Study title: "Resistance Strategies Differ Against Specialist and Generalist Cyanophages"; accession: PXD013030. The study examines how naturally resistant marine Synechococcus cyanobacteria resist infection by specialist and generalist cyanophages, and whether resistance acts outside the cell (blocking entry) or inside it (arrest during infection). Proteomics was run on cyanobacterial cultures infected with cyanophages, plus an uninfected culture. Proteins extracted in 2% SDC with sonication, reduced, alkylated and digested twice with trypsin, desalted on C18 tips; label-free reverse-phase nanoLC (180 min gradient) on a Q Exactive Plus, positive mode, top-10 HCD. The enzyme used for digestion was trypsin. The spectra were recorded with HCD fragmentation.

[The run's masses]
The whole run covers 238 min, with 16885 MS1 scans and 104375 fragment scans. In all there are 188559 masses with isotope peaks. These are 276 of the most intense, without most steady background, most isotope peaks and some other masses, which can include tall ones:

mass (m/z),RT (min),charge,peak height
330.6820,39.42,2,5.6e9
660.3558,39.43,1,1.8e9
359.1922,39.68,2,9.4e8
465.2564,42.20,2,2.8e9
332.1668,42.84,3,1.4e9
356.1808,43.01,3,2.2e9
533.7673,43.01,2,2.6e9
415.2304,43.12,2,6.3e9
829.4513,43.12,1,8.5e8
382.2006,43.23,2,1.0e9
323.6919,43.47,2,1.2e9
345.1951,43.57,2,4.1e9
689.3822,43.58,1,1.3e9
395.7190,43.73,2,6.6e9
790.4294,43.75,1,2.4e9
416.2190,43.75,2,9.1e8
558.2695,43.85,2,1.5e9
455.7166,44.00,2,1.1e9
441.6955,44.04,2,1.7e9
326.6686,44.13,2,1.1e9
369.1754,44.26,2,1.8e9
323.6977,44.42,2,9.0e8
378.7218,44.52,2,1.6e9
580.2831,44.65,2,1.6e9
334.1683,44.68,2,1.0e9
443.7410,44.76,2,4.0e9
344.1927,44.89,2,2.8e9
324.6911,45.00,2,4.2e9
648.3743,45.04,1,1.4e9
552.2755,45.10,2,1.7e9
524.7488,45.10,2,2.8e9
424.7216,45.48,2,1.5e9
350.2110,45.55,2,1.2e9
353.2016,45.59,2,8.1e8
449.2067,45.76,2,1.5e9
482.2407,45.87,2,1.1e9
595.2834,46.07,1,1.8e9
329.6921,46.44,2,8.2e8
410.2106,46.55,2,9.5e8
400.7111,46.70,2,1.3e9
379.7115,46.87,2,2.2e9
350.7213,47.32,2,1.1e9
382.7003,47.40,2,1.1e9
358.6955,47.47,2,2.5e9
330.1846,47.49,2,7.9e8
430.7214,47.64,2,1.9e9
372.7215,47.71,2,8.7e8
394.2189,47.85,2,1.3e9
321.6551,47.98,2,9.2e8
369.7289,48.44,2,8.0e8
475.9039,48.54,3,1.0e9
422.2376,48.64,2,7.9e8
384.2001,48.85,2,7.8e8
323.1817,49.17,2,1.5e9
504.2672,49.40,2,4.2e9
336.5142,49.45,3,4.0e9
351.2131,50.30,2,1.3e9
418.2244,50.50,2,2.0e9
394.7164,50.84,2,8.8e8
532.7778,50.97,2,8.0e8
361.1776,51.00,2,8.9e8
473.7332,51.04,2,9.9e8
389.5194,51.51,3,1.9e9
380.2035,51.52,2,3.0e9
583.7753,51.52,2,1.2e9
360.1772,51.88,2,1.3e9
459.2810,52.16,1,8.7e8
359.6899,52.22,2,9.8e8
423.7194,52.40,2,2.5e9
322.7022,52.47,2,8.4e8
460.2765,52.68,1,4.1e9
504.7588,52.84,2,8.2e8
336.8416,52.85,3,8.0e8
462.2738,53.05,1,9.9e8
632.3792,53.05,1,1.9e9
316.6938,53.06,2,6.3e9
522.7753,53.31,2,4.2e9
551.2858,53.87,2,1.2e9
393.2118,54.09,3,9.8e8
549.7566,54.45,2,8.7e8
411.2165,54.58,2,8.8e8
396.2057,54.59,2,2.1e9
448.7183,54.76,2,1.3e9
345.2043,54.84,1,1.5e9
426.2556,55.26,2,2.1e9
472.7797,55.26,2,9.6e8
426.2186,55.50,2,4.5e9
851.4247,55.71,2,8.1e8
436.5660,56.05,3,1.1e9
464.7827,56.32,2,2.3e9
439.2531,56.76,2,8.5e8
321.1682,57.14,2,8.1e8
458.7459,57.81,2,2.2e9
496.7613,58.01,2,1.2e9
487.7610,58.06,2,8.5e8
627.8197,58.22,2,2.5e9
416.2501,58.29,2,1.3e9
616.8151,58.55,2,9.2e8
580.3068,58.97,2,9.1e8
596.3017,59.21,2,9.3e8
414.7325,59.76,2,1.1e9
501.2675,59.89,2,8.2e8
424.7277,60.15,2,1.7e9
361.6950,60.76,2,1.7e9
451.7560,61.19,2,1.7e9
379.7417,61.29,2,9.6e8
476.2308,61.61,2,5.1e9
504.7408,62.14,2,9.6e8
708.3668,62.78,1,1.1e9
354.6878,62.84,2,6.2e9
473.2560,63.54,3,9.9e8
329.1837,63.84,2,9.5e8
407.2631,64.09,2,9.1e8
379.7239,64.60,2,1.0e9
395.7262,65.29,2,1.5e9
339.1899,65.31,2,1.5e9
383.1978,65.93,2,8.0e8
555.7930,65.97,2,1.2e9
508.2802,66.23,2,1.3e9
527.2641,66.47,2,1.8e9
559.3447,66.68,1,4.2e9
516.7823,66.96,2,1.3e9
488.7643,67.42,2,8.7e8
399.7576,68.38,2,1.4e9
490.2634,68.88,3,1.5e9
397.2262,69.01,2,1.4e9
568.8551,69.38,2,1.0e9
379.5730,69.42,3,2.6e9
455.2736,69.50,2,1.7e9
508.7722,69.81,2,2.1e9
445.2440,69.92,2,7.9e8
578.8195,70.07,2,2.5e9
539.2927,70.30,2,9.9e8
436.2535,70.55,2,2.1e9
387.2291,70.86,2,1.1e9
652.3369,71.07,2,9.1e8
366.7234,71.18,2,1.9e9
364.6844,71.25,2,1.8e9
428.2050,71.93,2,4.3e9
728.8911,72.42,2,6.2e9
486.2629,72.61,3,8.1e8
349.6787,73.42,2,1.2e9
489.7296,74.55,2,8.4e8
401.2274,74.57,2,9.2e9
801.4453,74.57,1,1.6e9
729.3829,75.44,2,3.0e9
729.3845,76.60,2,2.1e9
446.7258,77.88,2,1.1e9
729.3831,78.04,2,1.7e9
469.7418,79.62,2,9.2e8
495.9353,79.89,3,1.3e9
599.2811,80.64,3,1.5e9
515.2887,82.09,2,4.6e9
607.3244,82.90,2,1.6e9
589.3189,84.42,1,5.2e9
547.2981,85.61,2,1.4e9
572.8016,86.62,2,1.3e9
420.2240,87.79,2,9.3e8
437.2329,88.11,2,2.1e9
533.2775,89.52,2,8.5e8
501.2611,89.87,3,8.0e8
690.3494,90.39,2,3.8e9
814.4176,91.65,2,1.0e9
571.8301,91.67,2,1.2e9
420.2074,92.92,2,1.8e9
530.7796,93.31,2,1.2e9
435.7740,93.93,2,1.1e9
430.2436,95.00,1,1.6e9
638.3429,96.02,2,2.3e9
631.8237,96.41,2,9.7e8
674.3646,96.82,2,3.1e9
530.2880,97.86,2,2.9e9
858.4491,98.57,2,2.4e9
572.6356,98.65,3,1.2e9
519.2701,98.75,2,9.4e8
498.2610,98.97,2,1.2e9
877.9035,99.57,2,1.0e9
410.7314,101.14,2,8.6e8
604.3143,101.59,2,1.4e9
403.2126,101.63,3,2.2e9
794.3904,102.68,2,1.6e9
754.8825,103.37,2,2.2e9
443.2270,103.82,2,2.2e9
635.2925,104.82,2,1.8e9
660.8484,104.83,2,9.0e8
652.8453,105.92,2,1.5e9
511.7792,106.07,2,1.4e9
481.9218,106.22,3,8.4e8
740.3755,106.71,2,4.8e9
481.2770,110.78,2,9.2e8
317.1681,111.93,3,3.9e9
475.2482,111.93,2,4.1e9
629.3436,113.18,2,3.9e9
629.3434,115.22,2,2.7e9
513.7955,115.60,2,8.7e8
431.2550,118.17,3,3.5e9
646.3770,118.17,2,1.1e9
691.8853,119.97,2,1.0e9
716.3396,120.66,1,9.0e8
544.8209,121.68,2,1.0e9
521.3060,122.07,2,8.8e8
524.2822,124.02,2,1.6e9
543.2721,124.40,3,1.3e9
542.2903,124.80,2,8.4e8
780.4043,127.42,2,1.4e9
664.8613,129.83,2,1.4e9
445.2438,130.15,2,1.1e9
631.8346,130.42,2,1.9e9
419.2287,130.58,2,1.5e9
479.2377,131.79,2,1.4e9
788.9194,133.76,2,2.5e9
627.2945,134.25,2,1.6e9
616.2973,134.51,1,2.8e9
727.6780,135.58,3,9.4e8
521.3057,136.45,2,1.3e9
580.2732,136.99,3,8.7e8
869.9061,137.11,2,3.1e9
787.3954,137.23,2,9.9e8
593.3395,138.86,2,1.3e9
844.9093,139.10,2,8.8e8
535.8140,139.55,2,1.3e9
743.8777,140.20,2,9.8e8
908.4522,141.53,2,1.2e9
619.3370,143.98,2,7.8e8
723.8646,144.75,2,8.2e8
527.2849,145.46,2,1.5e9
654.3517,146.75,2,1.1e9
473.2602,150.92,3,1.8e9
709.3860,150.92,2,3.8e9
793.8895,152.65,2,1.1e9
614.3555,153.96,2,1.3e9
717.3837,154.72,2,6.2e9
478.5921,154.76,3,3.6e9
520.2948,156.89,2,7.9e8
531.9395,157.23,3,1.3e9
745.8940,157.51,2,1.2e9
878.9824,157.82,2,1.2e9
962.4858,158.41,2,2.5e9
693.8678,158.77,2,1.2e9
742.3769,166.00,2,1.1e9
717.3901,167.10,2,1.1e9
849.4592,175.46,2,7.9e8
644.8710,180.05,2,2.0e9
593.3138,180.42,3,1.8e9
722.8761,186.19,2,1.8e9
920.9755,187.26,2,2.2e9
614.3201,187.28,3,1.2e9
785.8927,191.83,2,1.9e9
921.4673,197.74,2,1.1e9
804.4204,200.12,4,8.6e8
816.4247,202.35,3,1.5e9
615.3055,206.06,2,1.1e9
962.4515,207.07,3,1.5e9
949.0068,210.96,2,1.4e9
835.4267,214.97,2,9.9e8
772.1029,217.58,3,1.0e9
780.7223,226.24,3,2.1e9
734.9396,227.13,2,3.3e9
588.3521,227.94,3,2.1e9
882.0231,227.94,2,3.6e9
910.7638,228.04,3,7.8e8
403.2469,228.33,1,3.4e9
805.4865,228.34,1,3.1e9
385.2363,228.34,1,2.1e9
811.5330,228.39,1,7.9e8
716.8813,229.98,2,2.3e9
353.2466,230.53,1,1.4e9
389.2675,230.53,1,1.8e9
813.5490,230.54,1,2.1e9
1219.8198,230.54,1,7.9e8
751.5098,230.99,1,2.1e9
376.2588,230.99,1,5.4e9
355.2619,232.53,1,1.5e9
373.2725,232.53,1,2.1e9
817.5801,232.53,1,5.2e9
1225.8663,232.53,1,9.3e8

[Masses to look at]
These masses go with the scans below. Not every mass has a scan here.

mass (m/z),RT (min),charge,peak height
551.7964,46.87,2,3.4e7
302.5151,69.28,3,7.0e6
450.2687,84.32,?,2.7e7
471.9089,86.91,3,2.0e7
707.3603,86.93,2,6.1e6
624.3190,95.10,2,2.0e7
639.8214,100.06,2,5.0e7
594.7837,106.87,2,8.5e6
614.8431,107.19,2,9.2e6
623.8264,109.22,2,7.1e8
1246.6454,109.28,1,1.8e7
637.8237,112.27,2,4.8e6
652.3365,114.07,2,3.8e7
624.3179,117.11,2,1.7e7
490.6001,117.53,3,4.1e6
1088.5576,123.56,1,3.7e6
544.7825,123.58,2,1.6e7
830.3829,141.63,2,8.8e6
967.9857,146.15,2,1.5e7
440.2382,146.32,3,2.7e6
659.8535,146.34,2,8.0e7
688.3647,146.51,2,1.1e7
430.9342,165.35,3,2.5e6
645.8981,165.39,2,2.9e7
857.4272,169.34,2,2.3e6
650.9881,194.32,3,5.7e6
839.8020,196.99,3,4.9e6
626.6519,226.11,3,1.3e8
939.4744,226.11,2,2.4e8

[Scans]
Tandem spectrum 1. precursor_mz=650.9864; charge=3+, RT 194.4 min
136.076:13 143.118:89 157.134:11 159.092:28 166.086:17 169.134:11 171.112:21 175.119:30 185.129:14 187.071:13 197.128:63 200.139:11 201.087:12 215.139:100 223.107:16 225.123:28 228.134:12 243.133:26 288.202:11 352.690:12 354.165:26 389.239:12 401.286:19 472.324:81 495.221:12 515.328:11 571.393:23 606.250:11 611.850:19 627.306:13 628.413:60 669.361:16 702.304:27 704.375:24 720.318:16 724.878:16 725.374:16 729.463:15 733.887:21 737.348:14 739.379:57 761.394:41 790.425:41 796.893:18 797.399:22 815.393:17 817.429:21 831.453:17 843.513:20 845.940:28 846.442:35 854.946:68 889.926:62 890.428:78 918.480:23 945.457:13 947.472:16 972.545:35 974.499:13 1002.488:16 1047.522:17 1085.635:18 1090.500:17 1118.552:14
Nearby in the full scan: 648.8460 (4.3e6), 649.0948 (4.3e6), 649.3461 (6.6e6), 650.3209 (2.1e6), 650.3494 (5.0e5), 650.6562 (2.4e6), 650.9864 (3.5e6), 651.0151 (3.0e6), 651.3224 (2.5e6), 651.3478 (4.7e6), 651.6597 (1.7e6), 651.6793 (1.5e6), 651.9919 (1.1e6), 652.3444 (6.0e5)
Suggested sequence: [Carbamidomethyl]-ATLM[Oxidation]ETIAETDEALIEK
Reliability: 25%
Other contenders: ATLM[Oxidation]E[Carbamidomethyl]TIAETDEALIEK (confidence 5%); another sequence or form (confidence 70%)
Fragment ions under the best match:
y3 389.239
b6-H2O 702.304
b6 720.318
b7-H2O 815.393
y7 817.429
y8 918.480
y9 1047.522
y10 1118.552

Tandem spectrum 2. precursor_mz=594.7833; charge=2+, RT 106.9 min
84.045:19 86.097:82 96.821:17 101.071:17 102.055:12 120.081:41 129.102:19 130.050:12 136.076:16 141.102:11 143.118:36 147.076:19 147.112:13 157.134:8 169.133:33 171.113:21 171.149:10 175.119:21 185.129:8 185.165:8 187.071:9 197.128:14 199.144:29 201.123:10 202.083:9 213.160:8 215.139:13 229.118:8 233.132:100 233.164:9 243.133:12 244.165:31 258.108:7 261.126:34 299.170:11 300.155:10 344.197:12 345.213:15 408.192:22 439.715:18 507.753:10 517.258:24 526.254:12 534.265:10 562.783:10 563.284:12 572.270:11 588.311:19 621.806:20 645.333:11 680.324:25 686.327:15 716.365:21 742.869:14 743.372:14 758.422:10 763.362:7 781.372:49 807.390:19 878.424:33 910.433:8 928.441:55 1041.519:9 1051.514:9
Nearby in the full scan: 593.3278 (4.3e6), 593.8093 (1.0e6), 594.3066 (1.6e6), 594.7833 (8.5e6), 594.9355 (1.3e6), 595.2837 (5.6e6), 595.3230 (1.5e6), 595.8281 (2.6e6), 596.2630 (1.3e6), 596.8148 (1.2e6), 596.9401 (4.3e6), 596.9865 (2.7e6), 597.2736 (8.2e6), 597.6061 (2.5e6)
Suggested sequence: M[Oxidation]LFTYGDTPK
Reliability: 99%
Fragment ions:
immonium L/I 86.097
immonium F 120.081
y1-H2O 129.102
immonium Y 136.076
y1 147.112
b2-CH4SO 197.128
a2 233.132
y2 244.165
b2 261.126
b3-CH4SO 344.197
y3 345.213
b3 408.192
y5 517.258
precursor-CH4SO++ 562.783
precursor-CH4SO++ isotope 563.284
y6 680.324
y7-H2O 763.362
y7 781.372
y8-H2O 910.433
y8 928.441
y9 1041.519

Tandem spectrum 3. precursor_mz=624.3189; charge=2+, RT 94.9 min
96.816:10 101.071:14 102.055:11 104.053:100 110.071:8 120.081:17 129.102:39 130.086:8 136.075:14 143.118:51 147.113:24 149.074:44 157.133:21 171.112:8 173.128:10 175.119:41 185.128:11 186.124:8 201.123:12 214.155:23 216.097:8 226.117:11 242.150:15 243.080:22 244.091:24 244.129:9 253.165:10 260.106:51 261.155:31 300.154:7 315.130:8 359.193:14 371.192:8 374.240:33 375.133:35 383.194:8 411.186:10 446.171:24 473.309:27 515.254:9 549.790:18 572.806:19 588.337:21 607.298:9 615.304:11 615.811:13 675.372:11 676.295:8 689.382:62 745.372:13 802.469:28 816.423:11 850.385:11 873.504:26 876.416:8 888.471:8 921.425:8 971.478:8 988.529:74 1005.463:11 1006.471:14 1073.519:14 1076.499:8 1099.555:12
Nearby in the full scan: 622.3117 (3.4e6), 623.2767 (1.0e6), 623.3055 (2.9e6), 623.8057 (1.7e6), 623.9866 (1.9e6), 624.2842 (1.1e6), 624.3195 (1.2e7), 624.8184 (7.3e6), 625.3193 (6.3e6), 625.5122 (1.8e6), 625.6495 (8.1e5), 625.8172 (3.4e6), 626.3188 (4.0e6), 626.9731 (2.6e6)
Suggested sequence: MQDAITN[Deamidated]VINK
Reliability: 99%
Fragment ions:
immonium Q 101.071
immonium M 104.053
y1-H2O 129.102
y1-NH3 130.086
y1 147.113
internal-AI-CO 157.133
internal-AI 185.128
internal-QD-CO 216.097
b2-NH3 243.080
internal-QD 244.091
y2-NH3 244.129
b2 260.106
y2 261.155
internal-DAI 300.154
internal-QDA 315.130
y3 374.240
b3 375.133
b4 446.171
y4 473.309
y10-H2O++ 549.790
y5 588.337
precursor-NH3++ 615.811
y6 689.382
y7 802.469
y8 873.504
y9 988.529
y10-NH3 1099.555

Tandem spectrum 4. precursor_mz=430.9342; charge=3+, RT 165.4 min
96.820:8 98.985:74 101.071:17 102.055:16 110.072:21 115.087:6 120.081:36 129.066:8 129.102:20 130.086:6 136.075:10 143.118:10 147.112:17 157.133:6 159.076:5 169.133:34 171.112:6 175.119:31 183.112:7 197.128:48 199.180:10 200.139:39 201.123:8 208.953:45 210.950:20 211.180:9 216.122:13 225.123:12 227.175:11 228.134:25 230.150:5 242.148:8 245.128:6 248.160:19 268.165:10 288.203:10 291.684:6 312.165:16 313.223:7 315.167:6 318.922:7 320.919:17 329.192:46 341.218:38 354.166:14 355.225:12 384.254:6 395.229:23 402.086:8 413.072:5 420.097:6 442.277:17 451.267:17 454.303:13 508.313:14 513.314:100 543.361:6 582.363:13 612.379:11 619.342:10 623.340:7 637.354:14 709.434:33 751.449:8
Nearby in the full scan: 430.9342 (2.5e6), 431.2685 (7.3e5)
Suggested sequence: NLLLQPVALPGR
Reliability: 99%
Fragment ions:
immonium Q 101.071
y1 175.119
a2 200.139
b2 228.134
internal-PVA 268.165
y3-NH3 312.165
a3 313.223
y3 329.192
b3 341.218
y10+++ 355.225
y4 442.277
b4 454.303
y5 513.314
b5 582.363
y6 612.379
y7 709.434

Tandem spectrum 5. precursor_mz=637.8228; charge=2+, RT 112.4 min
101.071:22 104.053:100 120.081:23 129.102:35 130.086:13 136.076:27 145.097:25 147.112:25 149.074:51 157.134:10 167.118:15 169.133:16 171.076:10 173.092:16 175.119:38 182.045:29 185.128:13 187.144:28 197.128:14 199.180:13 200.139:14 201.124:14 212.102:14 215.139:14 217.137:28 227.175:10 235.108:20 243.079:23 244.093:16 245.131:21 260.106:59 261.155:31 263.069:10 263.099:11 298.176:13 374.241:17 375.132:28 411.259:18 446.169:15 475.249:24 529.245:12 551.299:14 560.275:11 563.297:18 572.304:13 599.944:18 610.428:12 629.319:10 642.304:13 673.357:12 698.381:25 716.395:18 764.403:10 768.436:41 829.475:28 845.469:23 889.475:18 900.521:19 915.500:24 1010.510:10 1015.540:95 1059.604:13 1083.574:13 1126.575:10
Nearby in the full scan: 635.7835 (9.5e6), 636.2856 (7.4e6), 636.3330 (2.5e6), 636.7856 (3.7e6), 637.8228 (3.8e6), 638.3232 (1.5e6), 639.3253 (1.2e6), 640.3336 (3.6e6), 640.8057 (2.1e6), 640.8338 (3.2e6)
Compared with scan 3, this peptide measures about 27.01 Da heavier. Recurring here: scan 3's b2, b3, b4, y1, y2 and y3. Moved by the same mass: scan 3's y6 to 716.395, y7 to 829.475, y8 to 900.521, y9 to 1015.540.
Suggested sequence: MQDAIT[Formyl]NVINK
Reliability: 85%
Other contenders: another sequence or form (confidence 15%)
Fragment ions:
immonium Q 101.071
immonium M 104.053
y1-H2O 129.102
y1-NH3 130.086
y1 147.112
b2-NH3 243.079
b2 260.106
y2 261.155
y3 374.241
b3 375.132
b4 446.169
y10-H2O++ 563.297
y10++ 572.304
y6-H2O 698.381
y6 716.395
y7 829.475
y8 900.521
y9 1015.540
y10-NH3 1126.575

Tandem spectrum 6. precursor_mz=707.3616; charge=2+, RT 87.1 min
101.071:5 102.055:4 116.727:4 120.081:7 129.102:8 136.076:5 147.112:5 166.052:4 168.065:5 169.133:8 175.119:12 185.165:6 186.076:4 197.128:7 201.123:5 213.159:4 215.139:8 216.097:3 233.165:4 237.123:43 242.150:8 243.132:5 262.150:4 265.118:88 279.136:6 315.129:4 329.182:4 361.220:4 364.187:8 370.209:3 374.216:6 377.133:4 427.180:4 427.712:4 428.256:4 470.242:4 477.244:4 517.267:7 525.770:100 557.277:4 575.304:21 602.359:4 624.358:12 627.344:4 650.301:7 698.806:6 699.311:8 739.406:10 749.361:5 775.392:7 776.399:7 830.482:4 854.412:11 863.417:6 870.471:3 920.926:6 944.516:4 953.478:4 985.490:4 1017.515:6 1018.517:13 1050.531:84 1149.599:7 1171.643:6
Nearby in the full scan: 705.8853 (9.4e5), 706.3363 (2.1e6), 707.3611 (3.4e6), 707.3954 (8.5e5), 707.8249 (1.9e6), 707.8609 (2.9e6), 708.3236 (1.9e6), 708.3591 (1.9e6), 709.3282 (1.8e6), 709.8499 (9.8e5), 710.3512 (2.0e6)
Suggested sequence: TYVPVDDHIAQR
Reliability: 99%
Fragment ions:
immonium Q 101.071
immonium Y 136.076
internal-VP-CO 169.133
y1 175.119
internal-VP 197.128
a2 237.123
b2 265.118
b3 364.187
y3 374.216
internal-PVDD 427.180
y7++ 427.712
y8++ 477.244
y9++ 525.770
y10++ 575.304
y5 624.358
y7 854.412
y8 953.478
y9 1050.531
y10 1149.599
Further peaks fit a co-eluting peptide: IQQVVNELRGEK (2+), giving y1 147.112, b2 242.150, b3 370.209, y5 602.359, y8 944.516, y10 1171.643

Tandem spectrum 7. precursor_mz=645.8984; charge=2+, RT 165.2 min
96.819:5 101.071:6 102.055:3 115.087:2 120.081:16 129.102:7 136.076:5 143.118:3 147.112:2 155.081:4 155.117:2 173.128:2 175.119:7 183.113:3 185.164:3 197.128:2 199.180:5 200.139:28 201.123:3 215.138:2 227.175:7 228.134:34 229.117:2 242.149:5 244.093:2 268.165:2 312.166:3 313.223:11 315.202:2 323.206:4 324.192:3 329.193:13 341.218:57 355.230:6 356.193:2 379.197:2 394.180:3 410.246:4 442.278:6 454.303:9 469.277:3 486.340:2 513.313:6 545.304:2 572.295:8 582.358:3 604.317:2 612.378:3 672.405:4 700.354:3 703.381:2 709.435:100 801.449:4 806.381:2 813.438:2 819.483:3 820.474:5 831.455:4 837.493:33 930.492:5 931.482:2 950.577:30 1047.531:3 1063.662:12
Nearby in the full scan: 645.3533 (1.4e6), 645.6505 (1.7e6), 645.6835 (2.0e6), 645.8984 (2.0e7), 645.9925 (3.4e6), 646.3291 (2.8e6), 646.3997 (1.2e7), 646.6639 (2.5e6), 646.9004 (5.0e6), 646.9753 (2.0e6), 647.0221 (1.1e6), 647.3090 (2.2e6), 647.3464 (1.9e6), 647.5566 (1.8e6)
The same neutral mass as scan 4, at another charge and at about the same time. Shared peaks include that scan's b4, b5, y1, y3, y4, y5, y6 and y7.
Suggested sequence: NLLLQPVALPGR
Reliability: 99%
Fragment ions:
immonium Q 101.071
internal-PG 155.081
y1 175.119
internal-PV 197.128
internal-LL-CO 199.180
a2 200.139
internal-LL 227.175
b2 228.134
internal-LQ 242.149
internal-PVA 268.165
y3-NH3 312.166
a3 313.223
b3-H2O 323.206
b3-NH3 324.192
y3 329.193
b3 341.218
y4 442.278
b4 454.303
y5 513.313
b5 582.358
y6 612.378
y7 709.435
y8-NH3 820.474
y8 837.493
y9 950.577
y10 1063.662

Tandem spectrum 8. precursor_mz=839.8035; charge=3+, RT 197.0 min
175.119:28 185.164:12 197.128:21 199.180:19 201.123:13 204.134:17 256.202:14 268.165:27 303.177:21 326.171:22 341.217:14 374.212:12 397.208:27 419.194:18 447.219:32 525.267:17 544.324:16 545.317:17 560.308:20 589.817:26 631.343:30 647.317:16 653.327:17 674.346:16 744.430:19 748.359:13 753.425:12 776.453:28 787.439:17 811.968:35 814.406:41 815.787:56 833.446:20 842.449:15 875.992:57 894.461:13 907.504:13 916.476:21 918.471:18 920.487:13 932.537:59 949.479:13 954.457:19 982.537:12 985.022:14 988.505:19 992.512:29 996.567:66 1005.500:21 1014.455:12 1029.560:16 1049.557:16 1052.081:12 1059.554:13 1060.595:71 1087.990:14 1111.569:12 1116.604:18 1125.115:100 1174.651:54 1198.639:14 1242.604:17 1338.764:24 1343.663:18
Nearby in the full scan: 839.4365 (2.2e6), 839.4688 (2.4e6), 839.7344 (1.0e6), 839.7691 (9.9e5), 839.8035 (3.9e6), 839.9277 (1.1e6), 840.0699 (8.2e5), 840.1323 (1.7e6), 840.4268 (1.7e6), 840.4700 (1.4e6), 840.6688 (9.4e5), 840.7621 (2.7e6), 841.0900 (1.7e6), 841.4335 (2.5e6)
Suggested sequence: APVEQQLQAGRPVLLEIELEGAR at M+1
Reliability: 99%
Fragment ions:
y1 175.119
internal-PV 197.128
b3 268.165
y3 303.177
internal-PVE 326.171
b4 397.208
b5 525.267
b11++ 589.817
b6 653.327
y6 674.346
y14++ 776.453
y7 787.439
y15++ 811.968
y22+++ 815.787
y16++ 875.992
b8 894.461
y8 916.476
y17++ 932.537
y18++ 996.567
b10-NH3 1005.500
y9 1029.560
y19-NH3++ 1052.081
y19++ 1060.595
y20-NH3++ 1116.604
y20++ 1125.115
y21++ 1174.651
y12 1338.764

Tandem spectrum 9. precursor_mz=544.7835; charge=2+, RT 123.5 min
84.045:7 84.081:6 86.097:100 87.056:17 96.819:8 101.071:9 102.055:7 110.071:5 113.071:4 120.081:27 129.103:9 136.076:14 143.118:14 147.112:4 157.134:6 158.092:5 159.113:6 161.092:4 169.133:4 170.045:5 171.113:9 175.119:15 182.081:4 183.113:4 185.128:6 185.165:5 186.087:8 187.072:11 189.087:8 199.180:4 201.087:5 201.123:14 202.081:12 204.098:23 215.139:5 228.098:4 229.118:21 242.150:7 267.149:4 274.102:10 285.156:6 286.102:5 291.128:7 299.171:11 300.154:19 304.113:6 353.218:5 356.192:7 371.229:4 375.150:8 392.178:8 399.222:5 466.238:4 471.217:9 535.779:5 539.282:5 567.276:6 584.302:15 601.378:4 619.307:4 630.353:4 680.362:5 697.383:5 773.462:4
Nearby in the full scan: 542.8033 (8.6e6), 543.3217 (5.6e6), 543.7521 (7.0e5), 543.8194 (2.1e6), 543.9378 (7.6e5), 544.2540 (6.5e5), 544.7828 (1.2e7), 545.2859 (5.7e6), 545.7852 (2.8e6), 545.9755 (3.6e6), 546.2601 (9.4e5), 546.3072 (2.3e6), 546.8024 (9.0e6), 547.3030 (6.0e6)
Suggested sequence: LDAVNAITSNA
Reliability: 99%
Fragment ions:
immonium L/I 86.097
immonium N 87.056
internal-AV-CO 143.118
internal-AI-CO 157.134
internal-TS-CO 161.092
internal-AV 171.113
internal-AI 185.128
y2-H2O 186.087
y2-NH3 187.072
internal-TS 189.087
a2 201.123
internal-SN 202.081
y2 204.098
internal-IT 215.139
b2 229.118
y3-NH3 274.102
internal-AVN 285.156
y3 291.128
internal-NAI 299.171
b3 300.154
internal-AVNA 356.192
a4 371.229
y4-NH3 375.150
y4 392.178
b4 399.222
precursor-H2O++ 535.779
b6-NH3 567.276
b6 584.302
b7-NH3 680.362
b7 697.383

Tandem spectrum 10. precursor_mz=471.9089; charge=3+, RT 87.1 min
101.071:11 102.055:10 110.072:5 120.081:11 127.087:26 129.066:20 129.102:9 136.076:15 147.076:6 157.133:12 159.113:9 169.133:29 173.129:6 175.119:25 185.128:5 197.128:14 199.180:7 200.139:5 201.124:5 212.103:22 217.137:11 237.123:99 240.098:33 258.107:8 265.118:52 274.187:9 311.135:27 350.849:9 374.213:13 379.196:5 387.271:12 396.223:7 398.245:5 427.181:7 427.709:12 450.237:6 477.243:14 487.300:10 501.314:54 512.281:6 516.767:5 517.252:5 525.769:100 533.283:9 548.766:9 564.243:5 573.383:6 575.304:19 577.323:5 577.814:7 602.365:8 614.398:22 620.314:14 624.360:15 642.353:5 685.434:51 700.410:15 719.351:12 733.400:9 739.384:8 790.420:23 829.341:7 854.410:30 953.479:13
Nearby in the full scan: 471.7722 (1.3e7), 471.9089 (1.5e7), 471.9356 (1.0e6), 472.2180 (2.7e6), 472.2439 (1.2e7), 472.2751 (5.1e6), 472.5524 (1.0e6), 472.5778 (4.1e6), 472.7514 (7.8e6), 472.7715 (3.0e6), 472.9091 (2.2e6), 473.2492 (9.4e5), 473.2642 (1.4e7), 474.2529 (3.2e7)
The same neutral mass as scan 6, at another charge and at about the same time. The peaks in common include scan 6's y3, y5, y7, y7++, y8, y8++, y9++ and y10++.
Suggested sequence: TYVPVDDHIAQR
Reliability: 99%
Fragment ions:
immonium Q 101.071
immonium H 110.072
immonium Y 136.076
internal-IA-CO 157.133
internal-VP-CO 169.133
y1 175.119
internal-IA 185.128
internal-VP 197.128
a2 237.123
b2 265.118
y9+++ 350.849
y3 374.213
internal-PVDD 427.181
y7++ 427.709
y8++ 477.243
y4 487.300
y9-H2O++ 516.767
y9-NH3++ 517.252
y9++ 525.769
internal-PVDDH 564.243
y10++ 575.304
y5 624.360
y6 739.384
y7 854.410
y8 953.479
Further peaks fit a co-eluting peptide: EQAINLVR (2+), giving b2 258.107, y2 274.187, y3 387.271, y4 501.314, y5 614.398, y6 685.434

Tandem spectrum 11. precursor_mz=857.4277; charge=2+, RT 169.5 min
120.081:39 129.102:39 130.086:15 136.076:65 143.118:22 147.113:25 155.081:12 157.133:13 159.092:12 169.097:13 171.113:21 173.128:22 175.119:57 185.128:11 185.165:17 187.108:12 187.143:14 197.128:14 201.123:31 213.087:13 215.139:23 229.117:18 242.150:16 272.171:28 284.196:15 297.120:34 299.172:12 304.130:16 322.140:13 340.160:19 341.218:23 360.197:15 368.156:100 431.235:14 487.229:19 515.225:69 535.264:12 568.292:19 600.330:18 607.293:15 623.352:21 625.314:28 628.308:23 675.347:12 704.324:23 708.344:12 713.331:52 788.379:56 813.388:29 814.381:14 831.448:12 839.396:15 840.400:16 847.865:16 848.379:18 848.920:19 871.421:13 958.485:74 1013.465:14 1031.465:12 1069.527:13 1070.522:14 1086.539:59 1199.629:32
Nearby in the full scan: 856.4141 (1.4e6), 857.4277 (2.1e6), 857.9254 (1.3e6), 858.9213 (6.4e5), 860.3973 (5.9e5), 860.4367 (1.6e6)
Suggested sequence: [Gln->pyro-Glu]-QNAAFLQGIYGHAGQR
Reliability: 99%
Fragment ions:
immonium F 120.081
immonium Y 136.076
internal-GI-CO 143.118
internal-GI 171.113
y1 175.119
internal-LQ 242.150
b3 297.120
internal-LQG 299.172
a4 340.160
y3 360.197
b4 368.156
y4 431.235
a5 487.229
b5 515.225
y10-NH3++ 535.264
y5 568.292
y6 625.314
b6 628.308
y7 788.379
b8 813.388
precursor-NH3++ 848.920
y9 958.485
y10 1086.539
y11 1199.629

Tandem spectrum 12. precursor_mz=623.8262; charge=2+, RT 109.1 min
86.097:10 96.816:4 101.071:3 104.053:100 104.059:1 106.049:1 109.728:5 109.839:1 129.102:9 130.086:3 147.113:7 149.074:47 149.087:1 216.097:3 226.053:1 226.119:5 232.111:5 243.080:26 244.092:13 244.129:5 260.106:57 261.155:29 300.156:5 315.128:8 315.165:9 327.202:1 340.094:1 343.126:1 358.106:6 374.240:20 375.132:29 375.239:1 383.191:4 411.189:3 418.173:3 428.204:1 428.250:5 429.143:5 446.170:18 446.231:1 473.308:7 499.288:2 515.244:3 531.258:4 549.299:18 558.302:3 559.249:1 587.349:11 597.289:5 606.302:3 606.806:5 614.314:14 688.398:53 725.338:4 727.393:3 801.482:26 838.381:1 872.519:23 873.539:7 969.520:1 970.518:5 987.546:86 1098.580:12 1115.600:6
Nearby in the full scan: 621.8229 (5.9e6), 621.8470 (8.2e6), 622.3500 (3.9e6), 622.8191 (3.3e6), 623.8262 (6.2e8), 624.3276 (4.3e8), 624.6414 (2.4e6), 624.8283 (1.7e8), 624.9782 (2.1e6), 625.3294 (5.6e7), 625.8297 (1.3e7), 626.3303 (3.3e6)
Compared with scan 3, the neutral mass is about 0.99 Da lighter. The peaks in common include that scan's b2, b3, b4, y1, y2, y3 and y4. Moved by the same mass: that scan's y5 to 587.349, y6 to 688.398, y7 to 801.482, y8 to 872.519, y9 to 987.546.
Suggested sequence: MQDAITNVINK
Reliability: 99%
Fragment ions:
immonium L/I 86.097
immonium Q 101.071
immonium M 104.053
y1-H2O 129.102
y1-NH3 130.086
y1 147.113
internal-TN 216.097
a2 232.111
b2-NH3 243.080
internal-QD 244.092
y2-NH3 244.129
b2 260.106
y2 261.155
internal-DAI 300.156
internal-QDA 315.128
internal-TNV 315.165
internal-NVI 327.202
b3-NH3 358.106
y3 374.240
b3 375.132
a4 418.173
y8-NH3++ 428.250
b4-NH3 429.143
b4 446.170
y4 473.308
a5 531.258
y10-H2O++ 549.299
y10++ 558.302
b5 559.249
y5 587.349
y6 688.398
y7 801.482
y8 872.519
y9-NH3 970.518
y9 987.546
y10-NH3 1098.580
y10 1115.600

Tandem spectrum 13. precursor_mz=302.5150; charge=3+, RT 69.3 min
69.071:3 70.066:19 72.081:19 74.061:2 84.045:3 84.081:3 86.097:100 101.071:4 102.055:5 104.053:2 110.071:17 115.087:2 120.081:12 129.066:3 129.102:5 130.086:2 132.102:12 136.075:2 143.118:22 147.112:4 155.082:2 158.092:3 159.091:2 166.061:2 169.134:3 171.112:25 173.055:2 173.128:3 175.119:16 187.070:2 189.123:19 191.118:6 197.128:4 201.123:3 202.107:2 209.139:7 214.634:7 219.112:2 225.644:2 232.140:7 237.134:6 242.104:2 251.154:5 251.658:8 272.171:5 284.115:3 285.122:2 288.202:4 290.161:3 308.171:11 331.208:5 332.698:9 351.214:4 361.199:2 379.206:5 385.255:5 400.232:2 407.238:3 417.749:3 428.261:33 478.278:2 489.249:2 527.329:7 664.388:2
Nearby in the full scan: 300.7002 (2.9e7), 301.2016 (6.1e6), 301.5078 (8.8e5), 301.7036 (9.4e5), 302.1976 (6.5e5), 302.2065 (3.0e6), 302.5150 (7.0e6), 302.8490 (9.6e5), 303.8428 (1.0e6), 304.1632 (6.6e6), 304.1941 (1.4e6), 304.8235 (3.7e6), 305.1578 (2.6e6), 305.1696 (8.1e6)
Suggested sequence: AGIHVPVGR
Reliability: 99%
Fragment ions:
immonium P 70.066
immonium V 72.081
immonium L/I 86.097
a2 101.071
immonium H 110.071
b2 129.066
internal-GI-CO 143.118
y1-NH3 158.092
internal-VP-CO 169.134
internal-GI 171.112
y1 175.119
internal-VP 197.128
internal-HV-CO 209.139
y4++ 214.634
y2 232.140
internal-HV 237.134
internal-GIH 308.171
y3 331.208
y6++ 332.698
a4 351.214
b4-H2O 361.199
b4 379.206
internal-GIHV 407.238
y8++ 417.749
y4 428.261
b5 478.278
y5 527.329
y6 664.388

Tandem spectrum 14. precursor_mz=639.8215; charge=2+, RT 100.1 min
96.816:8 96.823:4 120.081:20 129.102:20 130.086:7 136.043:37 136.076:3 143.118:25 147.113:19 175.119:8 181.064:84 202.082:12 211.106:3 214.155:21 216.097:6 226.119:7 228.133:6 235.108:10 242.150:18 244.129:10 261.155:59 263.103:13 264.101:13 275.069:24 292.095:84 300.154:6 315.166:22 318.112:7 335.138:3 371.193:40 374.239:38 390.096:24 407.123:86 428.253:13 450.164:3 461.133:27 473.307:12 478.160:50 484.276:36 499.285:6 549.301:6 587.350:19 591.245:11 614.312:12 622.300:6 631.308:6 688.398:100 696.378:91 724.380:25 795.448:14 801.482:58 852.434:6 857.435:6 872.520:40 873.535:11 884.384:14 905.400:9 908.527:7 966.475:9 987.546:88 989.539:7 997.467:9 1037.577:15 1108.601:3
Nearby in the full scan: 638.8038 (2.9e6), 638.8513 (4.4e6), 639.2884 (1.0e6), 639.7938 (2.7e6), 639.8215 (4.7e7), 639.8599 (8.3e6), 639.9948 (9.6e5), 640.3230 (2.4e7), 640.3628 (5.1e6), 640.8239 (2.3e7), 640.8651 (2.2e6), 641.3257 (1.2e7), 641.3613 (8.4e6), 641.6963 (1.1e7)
Against scan 12, the neutral mass is about 31.99 Da heavier. The peaks in common include that scan's y2, y3, y4, y5, y6, y7, y8 and y9. Shifted by that mass: scan 12's b2 to 292.095, b3 to 407.123, b4 to 478.160, b5 to 591.245.
Suggested sequence: M[Dioxidation]QDAITNVINK
Reliability: 85%
Other contenders: another sequence or form (confidence 15%)
Fragment ions:
y1-H2O 129.102
y1-NH3 130.086
a1 136.043
y1 147.113
internal-TN 216.097
internal-IN 228.133
y2-NH3 244.129
y2 261.155
a2 264.101
b2-NH3 275.069
b2 292.095
internal-DAI 300.154
internal-TNV 315.166
y3 374.239
b3-NH3 390.096
b3 407.123
y8-NH3++ 428.253
a4 450.164
b4-NH3 461.133
y4 473.307
b4 478.160
y10-H2O++ 549.301
y5 587.350
b5 591.245
precursor-NH3++ 631.308
y6 688.398
y7 801.482
y8 872.520
b8 905.400
y9 987.546

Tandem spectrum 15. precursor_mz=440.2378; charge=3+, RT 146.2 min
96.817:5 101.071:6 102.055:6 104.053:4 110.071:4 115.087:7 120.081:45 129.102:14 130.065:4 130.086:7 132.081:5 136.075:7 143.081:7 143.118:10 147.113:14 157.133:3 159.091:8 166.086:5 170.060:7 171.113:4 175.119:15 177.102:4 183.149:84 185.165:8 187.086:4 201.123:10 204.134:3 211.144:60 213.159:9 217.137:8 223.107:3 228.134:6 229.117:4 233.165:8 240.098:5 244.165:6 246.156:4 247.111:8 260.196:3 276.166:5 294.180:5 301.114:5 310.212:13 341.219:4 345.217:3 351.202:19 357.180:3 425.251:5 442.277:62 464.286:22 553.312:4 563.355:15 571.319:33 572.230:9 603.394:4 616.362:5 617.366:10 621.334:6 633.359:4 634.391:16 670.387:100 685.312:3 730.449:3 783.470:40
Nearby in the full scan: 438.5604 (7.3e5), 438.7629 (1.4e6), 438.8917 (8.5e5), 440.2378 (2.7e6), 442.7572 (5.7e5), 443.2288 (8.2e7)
Suggested sequence: AAEQGDIAVLGFK
Reliability: 99%
Fragment ions:
immonium Q 101.071
immonium E 102.055
a2 115.087
immonium F 120.081
y1-H2O 129.102
y1-NH3 130.086
b2 143.081
y1 147.113
y2 294.180
internal-QGD 301.114
internal-AVLG 341.219
y3 351.202
y4 464.286
y5 563.355
b6 572.230
y6-NH3 617.366
y6 634.391
b7 685.312
y7-NH3 730.449

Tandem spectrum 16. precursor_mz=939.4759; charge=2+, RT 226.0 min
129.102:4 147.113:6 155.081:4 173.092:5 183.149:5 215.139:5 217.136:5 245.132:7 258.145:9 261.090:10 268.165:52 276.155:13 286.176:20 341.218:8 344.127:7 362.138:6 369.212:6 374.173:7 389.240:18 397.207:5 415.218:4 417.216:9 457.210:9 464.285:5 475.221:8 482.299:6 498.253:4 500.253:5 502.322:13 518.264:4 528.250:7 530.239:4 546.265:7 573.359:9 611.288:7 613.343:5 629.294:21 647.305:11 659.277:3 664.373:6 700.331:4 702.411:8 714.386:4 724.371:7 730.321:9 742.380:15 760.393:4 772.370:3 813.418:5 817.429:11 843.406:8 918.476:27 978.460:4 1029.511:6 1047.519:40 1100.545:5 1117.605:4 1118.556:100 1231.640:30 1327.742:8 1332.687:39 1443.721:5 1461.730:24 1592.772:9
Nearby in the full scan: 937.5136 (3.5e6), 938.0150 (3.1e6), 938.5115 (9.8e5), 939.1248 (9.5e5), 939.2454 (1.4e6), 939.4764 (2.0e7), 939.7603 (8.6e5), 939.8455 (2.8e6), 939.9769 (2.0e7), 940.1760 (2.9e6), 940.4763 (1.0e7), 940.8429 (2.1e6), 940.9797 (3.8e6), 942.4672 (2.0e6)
Suggested sequence: ATLMETIAETDEALIEK
Reliability: 99%
Fragment ions:
y1-H2O 129.102
y1 147.113
b2-H2O 155.081
b2 173.092
internal-TL 215.139
internal-LM-CO 217.136
internal-LM 245.132
y2-H2O 258.145
internal-ME 261.090
b3-H2O 268.165
y2 276.155
b3 286.176
internal-MET-H2O 344.127
internal-MET 362.138
internal-LME 374.173
y3 389.240
internal-ETIA 415.218
b4 417.216
internal-TLME 475.221
y4 502.322
b5-H2O 528.250
y5 573.359
b6-H2O 629.294
b6 647.305
b7-H2O 742.380
b7 760.393
b8-H2O 813.418
y7 817.429
y8 918.476
y9-H2O 1029.511
y9 1047.519
y10-H2O 1100.545
y10 1118.556
y11 1231.640
y12 1332.687
y13-H2O 1443.721
y13 1461.730
y14 1592.772

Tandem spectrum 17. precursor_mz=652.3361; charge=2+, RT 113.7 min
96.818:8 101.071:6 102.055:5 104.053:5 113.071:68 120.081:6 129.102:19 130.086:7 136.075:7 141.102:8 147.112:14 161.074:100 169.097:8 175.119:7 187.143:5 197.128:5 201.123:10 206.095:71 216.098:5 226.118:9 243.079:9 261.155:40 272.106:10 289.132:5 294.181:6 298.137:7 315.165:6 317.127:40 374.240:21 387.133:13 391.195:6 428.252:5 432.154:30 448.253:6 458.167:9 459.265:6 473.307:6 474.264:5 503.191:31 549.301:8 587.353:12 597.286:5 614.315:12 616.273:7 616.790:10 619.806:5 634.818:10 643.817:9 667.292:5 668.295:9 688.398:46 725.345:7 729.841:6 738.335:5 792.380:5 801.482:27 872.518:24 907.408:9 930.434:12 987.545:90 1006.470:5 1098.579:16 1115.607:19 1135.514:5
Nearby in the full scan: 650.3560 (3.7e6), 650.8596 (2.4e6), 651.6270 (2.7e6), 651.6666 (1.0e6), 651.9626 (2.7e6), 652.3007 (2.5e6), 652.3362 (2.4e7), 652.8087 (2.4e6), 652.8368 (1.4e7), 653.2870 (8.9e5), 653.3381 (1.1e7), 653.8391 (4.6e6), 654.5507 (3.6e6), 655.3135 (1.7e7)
Compared with scan 12, this peptide measures about 57.02 Da heavier. Shared peaks include that scan's y3, y4, y5, y6, y7, y8, y9 and y10. Moved by the same mass: that scan's b2 to 317.127, b3 to 432.154, b4 to 503.191, b5 to 616.273.
Suggested sequence: [Carbamidomethyl]-MQDAITNVINK
Reliability: 75%
Other contenders: M[Carbamidomethyl]QDAITNVINK (confidence 15%)
Fragment ions under the best match:
immonium Q 101.071
immonium M 104.053
y1-H2O 129.102
y1-NH3 130.086
y1 147.112
a1 161.074
internal-TN 216.098
y2 261.155
a2 289.132
y5++ 294.181
internal-TNV 315.165
b2 317.127
y3 374.240
y8-NH3++ 428.252
b3 432.154
y4 473.307
b4 503.191
y10-H2O++ 549.301
y5 587.353
b5 616.273
precursor-NH3++ 643.817
y6 688.398
y7 801.482
y8 872.518
b8 930.434
y9 987.545
y10-NH3 1098.579
y10 1115.607

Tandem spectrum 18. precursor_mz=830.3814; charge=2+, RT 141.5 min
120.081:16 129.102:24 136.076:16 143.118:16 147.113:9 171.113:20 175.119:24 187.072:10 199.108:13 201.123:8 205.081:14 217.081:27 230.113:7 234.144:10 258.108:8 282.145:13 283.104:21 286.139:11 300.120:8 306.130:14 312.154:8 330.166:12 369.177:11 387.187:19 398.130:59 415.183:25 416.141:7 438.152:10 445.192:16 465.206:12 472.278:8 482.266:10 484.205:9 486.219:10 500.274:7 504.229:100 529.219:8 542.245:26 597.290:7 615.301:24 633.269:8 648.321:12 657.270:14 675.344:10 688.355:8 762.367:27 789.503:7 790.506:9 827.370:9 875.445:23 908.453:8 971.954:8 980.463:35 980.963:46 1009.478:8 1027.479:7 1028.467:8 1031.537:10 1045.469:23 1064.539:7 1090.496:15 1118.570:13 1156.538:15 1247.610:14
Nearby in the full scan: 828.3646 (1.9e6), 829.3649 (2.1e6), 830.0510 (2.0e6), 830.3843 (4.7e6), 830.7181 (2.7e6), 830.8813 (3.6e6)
Suggested sequence: AVDTLDPDSLEPTTDA
Reliability: 99%
Fragment ions:
a2 143.118
b2 171.113
y2-H2O 187.072
y2 205.081
b3 286.139
internal-PDS 300.120
y3 306.130
internal-DTL-H2O 312.154
internal-DTL 330.166
b4-H2O 369.177
b4 387.187
internal-PTTD 415.183
internal-DTLD 445.192
a5 472.278
b5-H2O 482.266
y5-H2O 486.219
b5 500.274
y5 504.229
internal-PDSLE 542.245
b6-H2O 597.290
b6 615.301
y6 633.269
b8 827.370
b10-H2O 1009.478
y10 1045.469
b11 1156.538

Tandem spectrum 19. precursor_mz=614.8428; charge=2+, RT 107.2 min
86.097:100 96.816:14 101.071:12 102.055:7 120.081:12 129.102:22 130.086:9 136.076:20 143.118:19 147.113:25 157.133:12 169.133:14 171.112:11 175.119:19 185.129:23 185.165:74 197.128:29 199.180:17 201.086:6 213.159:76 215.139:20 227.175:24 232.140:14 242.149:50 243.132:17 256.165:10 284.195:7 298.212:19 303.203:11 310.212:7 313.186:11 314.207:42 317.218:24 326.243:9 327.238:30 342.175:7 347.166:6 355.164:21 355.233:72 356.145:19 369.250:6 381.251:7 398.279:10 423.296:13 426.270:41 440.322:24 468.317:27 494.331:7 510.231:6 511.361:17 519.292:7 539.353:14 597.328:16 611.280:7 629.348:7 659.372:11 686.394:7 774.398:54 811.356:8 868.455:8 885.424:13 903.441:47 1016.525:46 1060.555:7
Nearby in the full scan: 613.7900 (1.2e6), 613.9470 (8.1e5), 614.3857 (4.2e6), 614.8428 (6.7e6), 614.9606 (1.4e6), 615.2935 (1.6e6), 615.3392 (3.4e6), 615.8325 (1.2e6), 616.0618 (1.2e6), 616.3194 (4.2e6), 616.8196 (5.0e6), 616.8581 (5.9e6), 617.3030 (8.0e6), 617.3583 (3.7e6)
Suggested sequence: VLLEN[Deamidated]GEAVGVK
Reliability: 99%
Fragment ions:
immonium L/I 86.097
immonium E 102.055
y1-H2O 129.102
y1-NH3 130.086
y1 147.113
a2 185.165
b2 213.159
internal-VGV 256.165
y3 303.203
b3 326.243
y7 659.372
y8 774.398
y9-H2O 885.424
y9 903.441
y10 1016.525

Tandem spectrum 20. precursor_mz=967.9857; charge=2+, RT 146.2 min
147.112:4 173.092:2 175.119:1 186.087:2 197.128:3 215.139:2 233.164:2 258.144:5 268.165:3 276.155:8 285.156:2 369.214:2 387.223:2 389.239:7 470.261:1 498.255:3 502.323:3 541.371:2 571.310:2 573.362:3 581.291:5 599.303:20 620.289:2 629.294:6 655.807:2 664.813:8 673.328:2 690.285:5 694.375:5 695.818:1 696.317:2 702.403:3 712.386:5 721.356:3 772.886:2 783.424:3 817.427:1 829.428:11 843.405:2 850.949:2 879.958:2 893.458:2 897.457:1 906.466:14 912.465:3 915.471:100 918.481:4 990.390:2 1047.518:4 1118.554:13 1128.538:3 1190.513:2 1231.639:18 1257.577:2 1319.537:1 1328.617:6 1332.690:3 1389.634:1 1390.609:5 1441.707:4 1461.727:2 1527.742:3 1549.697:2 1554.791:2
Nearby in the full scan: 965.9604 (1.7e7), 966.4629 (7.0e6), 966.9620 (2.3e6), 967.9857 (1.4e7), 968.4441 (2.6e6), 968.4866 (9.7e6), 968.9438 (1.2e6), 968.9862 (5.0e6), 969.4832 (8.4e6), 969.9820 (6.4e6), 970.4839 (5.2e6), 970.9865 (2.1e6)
Against scan 16, this peptide measures about 57.02 Da heavier. Recurring here: that scan's y3, y4, y5, y8, y9, y11, y12 and y13.
Suggested sequence: ATLM[Carbamidomethyl]ETIAETDEALIEK
Reliability: 70%
Other contenders: another sequence or form (confidence 30%)
Fragment ions:
y1 147.112
b2 173.092
y2-H2O 258.144
b3-H2O 268.165
y2 276.155
y3 389.239
y4 502.323
y5 573.362
y6 702.403
y8 918.481
y9 1047.518
y11 1231.639
y12 1332.690
y13 1461.727

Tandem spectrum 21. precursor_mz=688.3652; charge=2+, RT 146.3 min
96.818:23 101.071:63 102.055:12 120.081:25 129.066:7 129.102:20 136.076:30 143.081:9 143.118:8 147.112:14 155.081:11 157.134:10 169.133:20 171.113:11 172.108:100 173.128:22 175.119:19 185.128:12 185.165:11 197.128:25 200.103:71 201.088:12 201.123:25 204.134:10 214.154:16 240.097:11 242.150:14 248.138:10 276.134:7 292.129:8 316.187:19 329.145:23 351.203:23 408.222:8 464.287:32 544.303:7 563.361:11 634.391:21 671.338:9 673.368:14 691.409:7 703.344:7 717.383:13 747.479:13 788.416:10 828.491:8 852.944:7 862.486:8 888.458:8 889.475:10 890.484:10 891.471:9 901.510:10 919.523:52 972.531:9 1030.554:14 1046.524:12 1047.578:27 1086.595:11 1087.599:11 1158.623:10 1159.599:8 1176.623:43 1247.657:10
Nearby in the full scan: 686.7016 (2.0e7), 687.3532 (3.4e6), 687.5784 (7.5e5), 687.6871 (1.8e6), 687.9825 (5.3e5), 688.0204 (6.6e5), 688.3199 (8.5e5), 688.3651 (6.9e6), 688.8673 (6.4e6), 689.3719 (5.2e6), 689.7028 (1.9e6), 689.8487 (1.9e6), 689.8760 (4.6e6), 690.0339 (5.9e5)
Relative to scan 15, this peptide measures about 57.02 Da heavier. Recurring here: scan 15's y1, y3, y4 and y6. Shifted by that mass: that scan's b2 to 200.103.
Suggested sequence: [Carbamidomethyl]-AAEQGDIAVLGFK
Reliability: 80%
Other contenders: another sequence or form (confidence 20%)
Fragment ions:
a1 101.071
immonium E 102.055
immonium F 120.081
b1 129.066
y1-H2O 129.102
internal-AV-CO 143.118
y1 147.112
internal-IA-CO 157.134
internal-AV 171.113
a2 172.108
internal-IA 185.128
b2 200.103
internal-AE 201.088
b3 329.145
y3 351.203
y4 464.287
y6 634.391
y7 747.479
y9-H2O 901.510
y9 919.523
y10-NH3 1030.554
y10 1047.578
y11-H2O 1158.623
y11-NH3 1159.599
y11 1176.623
y12 1247.657

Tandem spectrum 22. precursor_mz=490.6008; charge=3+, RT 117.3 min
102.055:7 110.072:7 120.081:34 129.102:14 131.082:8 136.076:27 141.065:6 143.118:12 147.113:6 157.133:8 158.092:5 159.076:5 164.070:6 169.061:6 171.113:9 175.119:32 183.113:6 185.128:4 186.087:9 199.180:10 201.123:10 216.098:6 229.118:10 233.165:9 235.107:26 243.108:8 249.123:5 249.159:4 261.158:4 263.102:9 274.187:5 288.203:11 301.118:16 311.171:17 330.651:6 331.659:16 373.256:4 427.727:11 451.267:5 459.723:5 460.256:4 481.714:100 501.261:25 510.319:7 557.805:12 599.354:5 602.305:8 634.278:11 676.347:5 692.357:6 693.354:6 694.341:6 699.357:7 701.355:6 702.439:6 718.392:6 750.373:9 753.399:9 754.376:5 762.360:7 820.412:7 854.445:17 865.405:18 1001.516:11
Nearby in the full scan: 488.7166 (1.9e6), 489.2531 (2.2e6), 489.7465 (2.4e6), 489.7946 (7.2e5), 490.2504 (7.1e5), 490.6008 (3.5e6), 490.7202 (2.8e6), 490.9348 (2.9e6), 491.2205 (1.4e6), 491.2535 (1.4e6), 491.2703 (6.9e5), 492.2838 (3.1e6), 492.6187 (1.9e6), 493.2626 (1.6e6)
Suggested sequence: ANGLIFTNEHVVR
Reliability: 99%
Fragment ions:
immonium E 102.055
immonium H 110.072
immonium F 120.081
a2 158.092
b2-NH3 169.061
y1 175.119
b2 186.087
b3 243.108
y2 274.187
y3 373.256
y7++ 427.727
b5-H2O 451.267
y8++ 501.261
y4 510.319
y9++ 557.805
y6 753.399
y7 854.445
y8 1001.516

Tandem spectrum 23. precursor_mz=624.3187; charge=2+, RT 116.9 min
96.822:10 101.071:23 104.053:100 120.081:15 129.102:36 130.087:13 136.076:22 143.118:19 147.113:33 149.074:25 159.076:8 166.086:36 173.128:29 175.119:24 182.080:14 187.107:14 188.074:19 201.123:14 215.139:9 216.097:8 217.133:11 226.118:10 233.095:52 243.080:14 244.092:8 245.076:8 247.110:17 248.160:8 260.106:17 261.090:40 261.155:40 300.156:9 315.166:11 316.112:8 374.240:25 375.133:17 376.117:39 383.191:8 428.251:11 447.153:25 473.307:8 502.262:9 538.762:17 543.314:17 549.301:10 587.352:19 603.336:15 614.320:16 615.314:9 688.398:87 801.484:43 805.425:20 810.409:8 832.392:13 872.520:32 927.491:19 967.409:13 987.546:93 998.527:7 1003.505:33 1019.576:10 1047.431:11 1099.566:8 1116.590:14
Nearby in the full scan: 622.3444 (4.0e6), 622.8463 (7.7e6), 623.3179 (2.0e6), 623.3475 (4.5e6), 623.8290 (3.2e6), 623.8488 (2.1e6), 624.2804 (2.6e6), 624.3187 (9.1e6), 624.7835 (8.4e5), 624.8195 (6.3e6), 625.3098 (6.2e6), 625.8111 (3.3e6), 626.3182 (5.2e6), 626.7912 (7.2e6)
The same precursor as scan 3, but 22 min later. A modification may sit on another residue here, which would move the fragments between the two sites. Shared peaks include scan 3's y1, y2, y3 and y4.
Suggested sequence: MQ[Deamidated]DAITNVINK
Reliability: 99%
Fragment ions:
immonium M 104.053
y1-H2O 129.102
y1-NH3 130.087
y1 147.113
internal-IT 215.139
internal-TN 216.097
a2 233.095
b2-H2O 243.080
internal-Q[Deamidated]D 245.076
b2 261.090
y2 261.155
internal-DAI 300.156
internal-TNV 315.166
internal-Q[Deamidated]DA 316.112
y3 374.240
b3 376.117
y8-NH3++ 428.251
b4 447.153
y4 473.307
y5 587.352
precursor-H2O++ 615.314
y6 688.398
y7 801.484
y8 872.520
y9 987.546
y10-NH3 1099.566
y10 1116.590

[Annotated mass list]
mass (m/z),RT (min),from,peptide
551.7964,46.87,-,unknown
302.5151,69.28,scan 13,AGIHVPVGR
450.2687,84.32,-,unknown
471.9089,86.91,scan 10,TYVPVDDHIAQR
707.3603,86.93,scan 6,TYVPVDDHIAQR
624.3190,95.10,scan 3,MQDAITN[Deamidated]VINK
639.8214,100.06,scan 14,M[Dioxidation]QDAITNVINK
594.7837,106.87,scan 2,M[Oxidation]LFTYGDTPK
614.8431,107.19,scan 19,VLLEN[Deamidated]GEAVGVK
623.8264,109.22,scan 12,MQDAITNVINK
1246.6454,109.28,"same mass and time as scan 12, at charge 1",MQDAITNVINK
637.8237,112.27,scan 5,MQDAIT[Formyl]NVINK
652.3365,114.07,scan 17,[Carbamidomethyl]-MQDAITNVINK (site uncertain)
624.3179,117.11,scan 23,MQ[Deamidated]DAITNVINK
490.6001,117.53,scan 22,ANGLIFTNEHVVR
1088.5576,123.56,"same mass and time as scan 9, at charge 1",LDAVNAITSNA
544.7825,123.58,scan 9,LDAVNAITSNA
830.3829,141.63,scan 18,AVDTLDPDSLEPTTDA
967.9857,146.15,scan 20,ATLM[Carbamidomethyl]ETIAETDEALIEK (uncertain)
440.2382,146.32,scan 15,AAEQGDIAVLGFK
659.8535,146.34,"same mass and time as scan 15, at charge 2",AAEQGDIAVLGFK
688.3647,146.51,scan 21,[Carbamidomethyl]-AAEQGDIAVLGFK (uncertain)
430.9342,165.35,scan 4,NLLLQPVALPGR
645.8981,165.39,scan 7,NLLLQPVALPGR
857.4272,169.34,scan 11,[Gln->pyro-Glu]-QNAAFLQGIYGHAGQR
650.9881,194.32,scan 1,[Carbamidomethyl]-ATLM[Oxidation]ETIAETDEALIEK (only a guess)
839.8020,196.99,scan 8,APVEQQLQAGRPVLLEIELEGAR at M+1
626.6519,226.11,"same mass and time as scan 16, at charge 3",ATLMETIAETDEALIEK
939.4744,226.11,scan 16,ATLMETIAETDEALIEK